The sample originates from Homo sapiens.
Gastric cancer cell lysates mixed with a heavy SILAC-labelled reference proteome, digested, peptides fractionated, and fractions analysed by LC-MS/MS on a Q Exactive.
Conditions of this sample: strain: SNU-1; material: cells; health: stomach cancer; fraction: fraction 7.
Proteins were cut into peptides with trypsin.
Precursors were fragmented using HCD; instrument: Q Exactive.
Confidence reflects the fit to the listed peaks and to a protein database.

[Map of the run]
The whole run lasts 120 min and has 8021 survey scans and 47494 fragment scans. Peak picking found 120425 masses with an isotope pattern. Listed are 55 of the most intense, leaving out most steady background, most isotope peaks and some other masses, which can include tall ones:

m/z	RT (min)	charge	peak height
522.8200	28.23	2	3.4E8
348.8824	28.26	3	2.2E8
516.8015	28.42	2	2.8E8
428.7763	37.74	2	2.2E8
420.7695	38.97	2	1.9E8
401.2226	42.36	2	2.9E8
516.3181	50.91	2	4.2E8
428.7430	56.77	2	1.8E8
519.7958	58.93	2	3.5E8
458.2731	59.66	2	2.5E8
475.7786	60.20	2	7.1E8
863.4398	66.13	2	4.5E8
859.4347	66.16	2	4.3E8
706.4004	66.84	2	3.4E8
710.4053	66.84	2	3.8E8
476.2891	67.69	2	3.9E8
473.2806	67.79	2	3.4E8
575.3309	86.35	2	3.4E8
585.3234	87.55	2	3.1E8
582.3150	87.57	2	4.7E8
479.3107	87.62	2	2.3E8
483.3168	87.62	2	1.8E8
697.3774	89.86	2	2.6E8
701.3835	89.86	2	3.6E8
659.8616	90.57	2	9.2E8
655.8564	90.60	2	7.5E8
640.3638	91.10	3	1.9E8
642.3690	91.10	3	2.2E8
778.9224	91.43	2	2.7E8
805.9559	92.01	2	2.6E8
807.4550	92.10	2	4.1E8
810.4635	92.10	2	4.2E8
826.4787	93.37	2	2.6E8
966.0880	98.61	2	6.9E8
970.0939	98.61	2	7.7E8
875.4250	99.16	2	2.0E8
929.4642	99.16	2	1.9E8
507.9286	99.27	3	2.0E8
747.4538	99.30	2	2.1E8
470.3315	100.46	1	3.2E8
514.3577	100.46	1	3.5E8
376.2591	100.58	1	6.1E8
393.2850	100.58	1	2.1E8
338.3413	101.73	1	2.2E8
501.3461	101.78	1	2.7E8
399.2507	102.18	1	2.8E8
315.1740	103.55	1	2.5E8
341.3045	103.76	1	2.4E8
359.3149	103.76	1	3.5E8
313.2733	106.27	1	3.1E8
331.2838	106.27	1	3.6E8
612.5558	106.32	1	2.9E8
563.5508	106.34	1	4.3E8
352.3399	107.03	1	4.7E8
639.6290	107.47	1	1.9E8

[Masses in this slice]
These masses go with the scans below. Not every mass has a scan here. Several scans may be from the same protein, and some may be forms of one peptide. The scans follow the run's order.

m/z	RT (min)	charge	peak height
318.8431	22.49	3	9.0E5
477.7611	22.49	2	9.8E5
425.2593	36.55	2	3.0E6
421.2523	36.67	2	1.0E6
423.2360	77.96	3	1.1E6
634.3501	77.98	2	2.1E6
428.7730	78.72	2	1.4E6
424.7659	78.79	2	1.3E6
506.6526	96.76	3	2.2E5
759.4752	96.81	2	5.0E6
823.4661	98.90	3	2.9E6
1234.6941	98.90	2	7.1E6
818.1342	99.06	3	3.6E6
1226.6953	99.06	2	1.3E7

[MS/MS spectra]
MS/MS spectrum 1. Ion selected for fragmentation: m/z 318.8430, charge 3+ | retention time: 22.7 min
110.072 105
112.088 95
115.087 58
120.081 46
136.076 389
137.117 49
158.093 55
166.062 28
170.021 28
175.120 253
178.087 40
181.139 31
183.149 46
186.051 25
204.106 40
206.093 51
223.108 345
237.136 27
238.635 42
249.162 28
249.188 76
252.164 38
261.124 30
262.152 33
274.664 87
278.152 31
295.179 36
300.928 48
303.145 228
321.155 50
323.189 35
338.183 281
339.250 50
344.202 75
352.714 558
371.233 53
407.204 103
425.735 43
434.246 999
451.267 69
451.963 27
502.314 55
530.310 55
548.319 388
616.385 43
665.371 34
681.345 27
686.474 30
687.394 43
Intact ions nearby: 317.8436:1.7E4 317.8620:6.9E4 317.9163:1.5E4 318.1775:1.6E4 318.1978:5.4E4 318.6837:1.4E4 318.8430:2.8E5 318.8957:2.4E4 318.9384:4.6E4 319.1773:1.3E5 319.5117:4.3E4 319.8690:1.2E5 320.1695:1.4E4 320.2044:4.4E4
Hits:
- SYRPIYR, 99%
Fragment assignments: immonium R-NH3 112.088; immonium Y 136.076; y1-NH3 158.093; y1 175.120; b3^2 204.106; a2 223.108; y4^2 274.664; y2-NH3 321.155; y2 338.183; y5-NH3^2 344.202; y5^2 352.714; b3 407.204; y6-NH3^2 425.735; y6^2 434.246; y3 451.267; y4-H2O 530.310; y4 548.319; y5-NH3 687.394

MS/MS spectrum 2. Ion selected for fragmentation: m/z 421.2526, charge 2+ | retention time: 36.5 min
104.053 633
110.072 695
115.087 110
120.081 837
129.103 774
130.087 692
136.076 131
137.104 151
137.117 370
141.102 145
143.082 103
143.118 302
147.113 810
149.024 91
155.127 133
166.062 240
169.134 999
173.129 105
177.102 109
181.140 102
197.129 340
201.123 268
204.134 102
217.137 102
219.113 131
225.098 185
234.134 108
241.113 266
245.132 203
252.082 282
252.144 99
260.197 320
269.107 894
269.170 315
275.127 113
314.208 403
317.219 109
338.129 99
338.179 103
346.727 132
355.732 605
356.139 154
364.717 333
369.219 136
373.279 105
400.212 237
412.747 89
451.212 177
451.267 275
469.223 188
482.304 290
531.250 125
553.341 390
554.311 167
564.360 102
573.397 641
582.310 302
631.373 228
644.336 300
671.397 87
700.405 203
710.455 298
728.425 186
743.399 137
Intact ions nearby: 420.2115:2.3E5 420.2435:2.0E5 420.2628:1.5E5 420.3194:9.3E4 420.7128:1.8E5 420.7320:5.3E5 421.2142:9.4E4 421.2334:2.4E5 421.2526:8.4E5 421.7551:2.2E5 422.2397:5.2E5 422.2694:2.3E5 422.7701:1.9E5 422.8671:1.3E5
Hits:
- MHSLLIK, 99%
Fragment assignments: immonium M 104.053; immonium H 110.072; y1-H2O 129.103; y1-NH3 130.087; y1 147.113; a2 241.113; y2 260.197; b2 269.107; internal-SLL 314.208; b3-H2O 338.129; y6-H2O^2 346.727; y6^2 355.732; b3 356.139; y3 373.279; b4-H2O 451.212; internal-HSLL 451.267; b4 469.223; a5 554.311; y5 573.397; b5 582.310; y6 710.455

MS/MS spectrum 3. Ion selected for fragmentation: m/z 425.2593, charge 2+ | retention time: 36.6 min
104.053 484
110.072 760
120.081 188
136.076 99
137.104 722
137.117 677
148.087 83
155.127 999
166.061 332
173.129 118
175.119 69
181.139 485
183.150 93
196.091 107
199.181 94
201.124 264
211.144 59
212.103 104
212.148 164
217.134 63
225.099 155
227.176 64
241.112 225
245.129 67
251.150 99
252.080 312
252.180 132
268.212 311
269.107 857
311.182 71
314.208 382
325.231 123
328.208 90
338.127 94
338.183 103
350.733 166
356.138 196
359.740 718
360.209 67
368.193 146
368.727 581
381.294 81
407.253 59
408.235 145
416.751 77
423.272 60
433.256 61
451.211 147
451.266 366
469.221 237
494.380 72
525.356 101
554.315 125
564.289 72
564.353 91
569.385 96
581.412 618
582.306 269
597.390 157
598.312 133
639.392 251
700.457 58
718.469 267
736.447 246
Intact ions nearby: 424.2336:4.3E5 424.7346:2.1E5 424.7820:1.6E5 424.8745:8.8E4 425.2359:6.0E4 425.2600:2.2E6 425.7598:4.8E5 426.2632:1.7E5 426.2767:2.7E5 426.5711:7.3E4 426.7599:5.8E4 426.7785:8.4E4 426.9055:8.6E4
Against scan 2, this peptide measures about 8.01 Da heavier. The peaks in common include scan 2's b2, b3, b4 and b5. Moved by the same mass: that scan's y1 to 155.127, y2 to 268.212, y3 to 381.294, y5 to 581.412, y6 to 718.469.
Hits:
- MHSLLIK(+8), 99%
Fragment assignments: immonium M 104.053; immonium H 110.072; y1-H2O 137.117; y1 155.127; internal-SL-CO 173.129; internal-LL-CO 199.181; internal-SL 201.124; internal-HS 225.099; internal-LL 227.176; a2 241.112; y2 268.212; b2 269.107; internal-SLL 314.208; b3-H2O 338.127; internal-HSL 338.183; y6-H2O^2 350.733; b3 356.138; y6^2 359.740; y3 381.294; b4-H2O 451.211; internal-HSLL 451.266; b4 469.221; y4 494.380; a5 554.315; y5 581.412; b5 582.306; y6-H2O 700.457; y6 718.469

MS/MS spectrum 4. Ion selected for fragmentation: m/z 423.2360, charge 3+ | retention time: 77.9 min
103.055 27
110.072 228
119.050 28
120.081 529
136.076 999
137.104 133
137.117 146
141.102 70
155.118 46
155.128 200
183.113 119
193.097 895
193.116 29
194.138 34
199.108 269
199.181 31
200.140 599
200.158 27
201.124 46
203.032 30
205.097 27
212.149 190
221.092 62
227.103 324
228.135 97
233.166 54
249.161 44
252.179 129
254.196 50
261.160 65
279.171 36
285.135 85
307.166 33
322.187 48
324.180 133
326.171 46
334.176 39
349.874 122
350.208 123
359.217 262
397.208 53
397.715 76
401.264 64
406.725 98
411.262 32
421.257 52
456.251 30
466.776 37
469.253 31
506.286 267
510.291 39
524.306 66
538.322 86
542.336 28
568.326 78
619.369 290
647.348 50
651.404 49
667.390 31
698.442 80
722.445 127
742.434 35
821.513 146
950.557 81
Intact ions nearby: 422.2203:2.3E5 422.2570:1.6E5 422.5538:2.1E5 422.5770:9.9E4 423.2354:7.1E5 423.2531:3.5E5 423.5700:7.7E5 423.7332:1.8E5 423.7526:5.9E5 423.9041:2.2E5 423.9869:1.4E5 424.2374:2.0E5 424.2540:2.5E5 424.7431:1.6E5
Hits:
- GYPEVALHFVK(+8), 99%
Fragment assignments: immonium H 110.072; immonium F 120.081; immonium Y 136.076; y1-H2O 137.117; y1 155.128; a2 193.097; internal-PE-CO 199.108; b2 221.092; internal-PE 227.103; y2 254.196; internal-HF 285.135; internal-ALH 322.187; internal-PEV 326.171; y9^3 349.874; y9^3 M+1 350.208; internal-PEVA 397.208; y3 401.264; y7^2 411.262; internal-VALH 421.257; y8-H2O^2 466.776; internal-ALHF 469.253; internal-PEVAL 510.291; y9^2 524.306; y4 538.322; internal-PEVALH 647.348; y5 651.404; y6 722.445; y7 821.513; y8 950.557

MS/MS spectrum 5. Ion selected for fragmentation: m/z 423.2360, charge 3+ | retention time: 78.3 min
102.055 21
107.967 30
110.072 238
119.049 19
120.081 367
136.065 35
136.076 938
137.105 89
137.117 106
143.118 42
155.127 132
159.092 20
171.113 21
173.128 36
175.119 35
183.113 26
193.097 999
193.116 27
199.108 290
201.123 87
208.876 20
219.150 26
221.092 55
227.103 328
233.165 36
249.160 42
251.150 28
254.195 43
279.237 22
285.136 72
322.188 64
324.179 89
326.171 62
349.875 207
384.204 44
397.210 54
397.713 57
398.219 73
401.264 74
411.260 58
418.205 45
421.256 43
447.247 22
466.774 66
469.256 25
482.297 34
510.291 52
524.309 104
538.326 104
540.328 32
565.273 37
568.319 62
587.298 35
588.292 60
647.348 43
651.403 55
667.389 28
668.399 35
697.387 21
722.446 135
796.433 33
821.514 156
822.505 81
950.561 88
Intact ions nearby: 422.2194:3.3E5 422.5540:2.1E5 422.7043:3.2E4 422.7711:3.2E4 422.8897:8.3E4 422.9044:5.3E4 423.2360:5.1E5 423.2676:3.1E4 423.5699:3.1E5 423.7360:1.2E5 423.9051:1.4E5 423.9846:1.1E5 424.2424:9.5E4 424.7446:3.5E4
Same precursor as scan 4 and at about the same time. Recurring here: that scan's y4, y5, y6, y7, y7^2, y8, y9^2 and y9^3.
Hits:
- GYPEVALHFVK(+8), 99%
Fragment assignments: immonium E 102.055; immonium H 110.072; immonium F 120.081; immonium Y 136.076; y1-H2O 137.117; internal-VA-CO 143.118; y1 155.127; internal-VA 171.113; a2 193.097; internal-PE-CO 199.108; b2 221.092; internal-PE 227.103; internal-LH 251.150; y2 254.195; internal-HF 285.136; internal-ALH 322.188; internal-PEV 326.171; y9^3 349.875; internal-HFV 384.204; internal-PEVA 397.210; internal-LHF 398.219; y3 401.264; y7^2 411.260; internal-VALH 421.256; y8-H2O^2 466.774; internal-ALHF 469.256; internal-PEVAL 510.291; y9^2 524.309; y4 538.326; internal-PEVALH 647.348; y5 651.403; y6 722.446; y7 821.514; y8 950.561

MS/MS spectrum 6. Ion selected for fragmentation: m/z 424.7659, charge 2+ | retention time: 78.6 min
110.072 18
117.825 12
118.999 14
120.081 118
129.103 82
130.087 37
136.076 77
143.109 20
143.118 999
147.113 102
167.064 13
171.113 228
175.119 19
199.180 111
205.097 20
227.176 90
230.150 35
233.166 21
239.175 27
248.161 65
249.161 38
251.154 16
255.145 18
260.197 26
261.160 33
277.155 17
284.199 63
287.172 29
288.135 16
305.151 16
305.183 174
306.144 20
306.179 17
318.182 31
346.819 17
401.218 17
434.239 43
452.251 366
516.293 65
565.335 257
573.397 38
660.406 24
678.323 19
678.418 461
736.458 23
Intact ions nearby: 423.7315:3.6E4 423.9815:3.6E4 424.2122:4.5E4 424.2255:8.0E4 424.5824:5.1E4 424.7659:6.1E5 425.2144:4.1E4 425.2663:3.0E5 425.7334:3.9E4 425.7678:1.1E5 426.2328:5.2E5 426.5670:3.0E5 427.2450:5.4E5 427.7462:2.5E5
Hits:
- GILLFGTK, 99%
Fragment assignments: immonium F 120.081; y1-H2O 129.103; y1-NH3 130.087; a2 143.118; y1 147.113; b2 171.113; internal-IL-CO 199.180; internal-FG 205.097; internal-IL 227.176; y2-H2O 230.150; internal-LF-CO 233.166; y2 248.161; internal-LF 261.160; b3 284.199; y3-H2O 287.172; internal-FGT-H2O 288.135; y3 305.183; internal-FGT 306.144; internal-LFG 318.182; y4-H2O 434.239; y4 452.251; y5 565.335; y6-H2O 660.406; y6 678.418

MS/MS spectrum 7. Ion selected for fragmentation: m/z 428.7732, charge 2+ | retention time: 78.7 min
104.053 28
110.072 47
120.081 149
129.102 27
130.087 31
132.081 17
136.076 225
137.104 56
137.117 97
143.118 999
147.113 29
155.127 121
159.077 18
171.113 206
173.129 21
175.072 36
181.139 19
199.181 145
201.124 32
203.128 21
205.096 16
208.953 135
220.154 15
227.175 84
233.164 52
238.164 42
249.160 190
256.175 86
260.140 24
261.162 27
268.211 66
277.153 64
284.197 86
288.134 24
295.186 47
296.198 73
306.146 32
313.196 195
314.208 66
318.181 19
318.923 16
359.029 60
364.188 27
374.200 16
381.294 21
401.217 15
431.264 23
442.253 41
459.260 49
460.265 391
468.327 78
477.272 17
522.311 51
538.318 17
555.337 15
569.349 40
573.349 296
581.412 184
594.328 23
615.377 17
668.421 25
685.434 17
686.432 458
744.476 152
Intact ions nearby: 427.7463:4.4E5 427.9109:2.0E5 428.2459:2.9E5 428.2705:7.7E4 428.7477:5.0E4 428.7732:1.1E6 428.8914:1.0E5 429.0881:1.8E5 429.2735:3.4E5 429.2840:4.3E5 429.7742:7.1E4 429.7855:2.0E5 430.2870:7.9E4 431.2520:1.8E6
Relative to scan 6, this peptide measures about 8.01 Da heavier. The peaks in common include scan 6's b2 and b3. Moved by the same mass: scan 6's y1 to 155.127, y2 to 256.175, y3 to 313.196, y4 to 460.265, y5 to 573.349.
Hits:
- GILLFGTK(+8), 99%
Fragment assignments: immonium F 120.081; y1-H2O 137.117; a2 143.118; y1 155.127; internal-GT 159.077; b2 171.113; internal-IL-CO 199.181; internal-FG 205.096; internal-IL 227.175; internal-LF-CO 233.164; y2-H2O 238.164; y2 256.175; internal-LF 261.162; b3 284.197; internal-FGT-H2O 288.134; y3-H2O 295.186; internal-FGT 306.146; y3 313.196; internal-LFG 318.181; internal-LLFG 431.264; y4-H2O 442.253; y4 460.265; y5-H2O 555.337; y5 573.349; y6-H2O 668.421; y6 686.432

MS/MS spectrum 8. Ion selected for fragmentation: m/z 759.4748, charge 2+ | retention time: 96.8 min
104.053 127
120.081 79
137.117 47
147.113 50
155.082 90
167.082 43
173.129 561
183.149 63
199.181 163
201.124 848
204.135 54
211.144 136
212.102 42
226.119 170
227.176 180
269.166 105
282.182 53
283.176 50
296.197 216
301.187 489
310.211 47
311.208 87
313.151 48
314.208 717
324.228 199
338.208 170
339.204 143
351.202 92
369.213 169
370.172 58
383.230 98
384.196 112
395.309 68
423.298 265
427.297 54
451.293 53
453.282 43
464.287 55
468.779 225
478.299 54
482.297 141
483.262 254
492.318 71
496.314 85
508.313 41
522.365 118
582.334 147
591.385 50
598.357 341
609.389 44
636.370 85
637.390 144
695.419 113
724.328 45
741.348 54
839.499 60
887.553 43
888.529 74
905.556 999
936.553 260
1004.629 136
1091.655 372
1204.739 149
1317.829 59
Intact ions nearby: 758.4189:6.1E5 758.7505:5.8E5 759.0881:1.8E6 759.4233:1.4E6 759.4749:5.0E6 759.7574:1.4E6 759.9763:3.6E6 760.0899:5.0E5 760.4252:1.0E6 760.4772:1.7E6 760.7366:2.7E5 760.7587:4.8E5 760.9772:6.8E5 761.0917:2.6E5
Hits:
- SILLSVPLLVVDNK(+8), 99%
Fragment assignments: y1-H2O 137.117; a2 173.129; internal-PL-CO 183.149; internal-IL-CO 199.181; b2 201.124; internal-PL 211.144; internal-IL 227.176; b3-H2O 296.197; internal-VPL 310.211; b3 314.208; internal-PLL 324.228; y3 384.196; internal-VPLL 423.298; b4 427.297; y8^2 453.282; y4 483.262; b5-H2O 496.314; internal-PLLVV 522.365; y5 582.334; internal-PLLVVD 637.390; y6 695.419; y8-H2O 887.553; y8-NH3 888.529; y8 905.556; y9 1004.629; y10 1091.655; y11 1204.739; y12 1317.829

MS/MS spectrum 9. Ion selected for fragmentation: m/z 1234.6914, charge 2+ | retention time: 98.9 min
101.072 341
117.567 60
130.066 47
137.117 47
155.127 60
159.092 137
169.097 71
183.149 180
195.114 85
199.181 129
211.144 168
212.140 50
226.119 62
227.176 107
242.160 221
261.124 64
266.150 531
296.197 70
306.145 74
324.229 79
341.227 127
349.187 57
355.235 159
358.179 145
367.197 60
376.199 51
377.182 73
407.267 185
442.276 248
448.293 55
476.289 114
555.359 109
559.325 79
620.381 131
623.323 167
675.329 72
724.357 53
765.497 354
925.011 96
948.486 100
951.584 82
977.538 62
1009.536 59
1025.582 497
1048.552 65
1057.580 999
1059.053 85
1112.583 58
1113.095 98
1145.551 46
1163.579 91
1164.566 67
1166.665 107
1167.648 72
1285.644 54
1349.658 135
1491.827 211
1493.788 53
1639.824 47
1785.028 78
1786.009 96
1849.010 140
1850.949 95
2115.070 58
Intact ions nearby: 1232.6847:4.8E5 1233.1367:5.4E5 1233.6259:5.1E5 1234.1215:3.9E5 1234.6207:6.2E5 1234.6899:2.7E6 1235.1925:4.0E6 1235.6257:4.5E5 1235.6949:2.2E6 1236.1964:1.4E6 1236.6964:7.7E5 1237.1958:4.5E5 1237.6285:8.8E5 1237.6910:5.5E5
Hits:
- LLQPPAPIM(ox)PLDTNWPLLTVSK(+8), 99%
Fragment assignments: immonium Q 101.072; y1-H2O 137.117; y1 155.127; immonium W 159.092; internal-PA 169.097; internal-PI-CO 183.149; internal-PP 195.114; a2 199.181; internal-PI 211.144; internal-QP 226.119; b2 227.176; y2 242.160; internal-PPA 266.150; internal-PLL 324.229; y3 341.227; b3 355.235; internal-PIM(ox) 358.179; y4 442.276; internal-PPAPI 476.289; y5 555.359; b6 620.381; internal-PPAPIM(ox) 623.323; y7 765.497; y16^2 925.011; y8 951.584; b9 977.538; y19-CH4SO^2 1025.582; y19^2 1057.580; y20-H2O^2 1112.583; y20-NH3^2 1113.095; y10 1166.665; y13 1491.827; y16 1849.010

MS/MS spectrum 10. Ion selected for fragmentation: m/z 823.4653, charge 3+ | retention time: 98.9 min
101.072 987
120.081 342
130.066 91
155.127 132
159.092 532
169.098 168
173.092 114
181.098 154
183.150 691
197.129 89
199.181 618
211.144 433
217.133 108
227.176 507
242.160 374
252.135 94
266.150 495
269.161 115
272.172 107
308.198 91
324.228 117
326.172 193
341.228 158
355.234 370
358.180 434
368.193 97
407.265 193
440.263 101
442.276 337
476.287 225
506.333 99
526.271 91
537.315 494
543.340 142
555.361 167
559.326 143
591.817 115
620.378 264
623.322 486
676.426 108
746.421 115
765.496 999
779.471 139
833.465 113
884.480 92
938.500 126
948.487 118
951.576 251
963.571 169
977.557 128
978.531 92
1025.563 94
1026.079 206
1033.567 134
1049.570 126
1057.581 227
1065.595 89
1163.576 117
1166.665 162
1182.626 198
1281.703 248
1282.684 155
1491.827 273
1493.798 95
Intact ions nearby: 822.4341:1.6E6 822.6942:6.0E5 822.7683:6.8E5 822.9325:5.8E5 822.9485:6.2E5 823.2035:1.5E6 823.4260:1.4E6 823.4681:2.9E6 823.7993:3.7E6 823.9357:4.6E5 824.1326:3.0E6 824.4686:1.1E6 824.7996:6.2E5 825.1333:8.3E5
Same neutral mass as scan 9, at another charge and at about the same time. The peaks in common include scan 9's y3, y4, y5, y7, y8, y10, y13 and y19^2.
Hits:
- LLQPPAPIM(ox)PLDTNWPLLTVSK(+8), 99%
Fragment assignments: immonium Q 101.072; y1 155.127; immonium W 159.092; internal-PA 169.098; internal-PI-CO 183.150; a2 199.181; internal-PI 211.144; b2 227.176; y2 242.160; internal-PPA 266.150; internal-PLL 324.228; internal-PLD 326.172; y3 341.228; b3 355.234; internal-PIM(ox) 358.180; y4 442.276; y8^2 476.287; internal-PAPIM(ox) 526.271; y5 555.361; b6 620.378; internal-PPAPIM(ox) 623.322; y13^2 746.421; y7 765.496; y8 951.576; b9 977.557; y19^2 1057.581; y10 1166.665; y11 1281.703; y13 1491.827

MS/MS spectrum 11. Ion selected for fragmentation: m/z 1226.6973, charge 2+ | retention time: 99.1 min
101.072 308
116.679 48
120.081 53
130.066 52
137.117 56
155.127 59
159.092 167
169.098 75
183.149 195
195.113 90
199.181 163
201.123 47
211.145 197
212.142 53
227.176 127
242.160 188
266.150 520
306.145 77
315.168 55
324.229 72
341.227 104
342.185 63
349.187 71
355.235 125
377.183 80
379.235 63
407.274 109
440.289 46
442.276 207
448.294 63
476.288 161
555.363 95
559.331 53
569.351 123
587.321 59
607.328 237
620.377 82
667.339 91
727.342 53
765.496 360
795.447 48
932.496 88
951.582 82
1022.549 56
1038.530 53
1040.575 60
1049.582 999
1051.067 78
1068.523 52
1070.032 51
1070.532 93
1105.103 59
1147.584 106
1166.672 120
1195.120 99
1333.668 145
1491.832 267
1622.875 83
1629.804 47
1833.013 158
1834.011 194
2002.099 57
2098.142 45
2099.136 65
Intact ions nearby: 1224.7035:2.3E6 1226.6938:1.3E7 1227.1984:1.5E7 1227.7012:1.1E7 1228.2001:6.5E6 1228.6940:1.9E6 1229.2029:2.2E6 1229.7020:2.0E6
Compared with scan 9, this peptide measures about 15.99 Da lighter. Shared peaks include that scan's y2, y3, y4, y5, y7, y8, y10 and y13. Shifted by that mass, divided by the ion's charge: that scan's y16 to 1833.013, y19^2 to 1049.582.
Hits:
- LLQPPAPIMPLDTNWPLLTVSK(+8), 99%
Fragment assignments: immonium Q 101.072; y1-H2O 137.117; y1 155.127; immonium W 159.092; internal-PA 169.098; internal-PI-CO 183.149; internal-PP 195.113; a2 199.181; internal-TV 201.123; internal-PI 211.145; b2 227.176; y2 242.160; internal-PPA 266.150; internal-PLL 324.229; y3 341.227; internal-PIM 342.185; b3 355.235; internal-PAPI 379.235; y4 442.276; internal-PPAPI 476.288; y5 555.363; internal-PPAPIM 607.328; b6 620.377; internal-PLDTNW 727.342; y7 765.496; y8 951.582; y19-H2O^2 1040.575; y19^2 1049.582; y20-NH3^2 1105.103; y10 1166.672; y13 1491.832; y14 1622.875; y16 1833.013; y16 M+1 1834.011; y19 2098.142; y19 M+1 2099.136

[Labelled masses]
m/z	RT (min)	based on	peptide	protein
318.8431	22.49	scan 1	SYRPIYR	COPA
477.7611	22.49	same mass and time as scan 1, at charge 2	SYRPIYR	COPA
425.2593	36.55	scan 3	MHSLLIK(+8)	COPA
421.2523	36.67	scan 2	MHSLLIK	COPA
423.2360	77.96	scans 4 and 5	GYPEVALHFVK(+8)	COPA
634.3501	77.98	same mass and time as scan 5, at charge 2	GYPEVALHFVK(+8)	COPA
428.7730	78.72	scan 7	GILLFGTK(+8)	ACADVL
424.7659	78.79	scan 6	GILLFGTK	ACADVL
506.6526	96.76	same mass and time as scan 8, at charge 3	SILLSVPLLVVDNK(+8)	COPA
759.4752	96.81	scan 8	SILLSVPLLVVDNK(+8)	COPA
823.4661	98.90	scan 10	LLQPPAPIM(ox)PLDTNWPLLTVSK(+8)	COPA
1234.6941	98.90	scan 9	LLQPPAPIM(ox)PLDTNWPLLTVSK(+8)	COPA
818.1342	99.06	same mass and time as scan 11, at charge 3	LLQPPAPIMPLDTNWPLLTVSK(+8)	COPA
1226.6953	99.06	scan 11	LLQPPAPIMPLDTNWPLLTVSK(+8)	COPA

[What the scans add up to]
- Scans 1, 2, 3, 4, 5, 8, 9, 10 and 11: 5 peptides of Coatomer subunit alpha (COPA, P53621). These scans cover residues 432-438, 633-643, 794-815, 1031-1044 and 1172-1178 of its 1224 residues.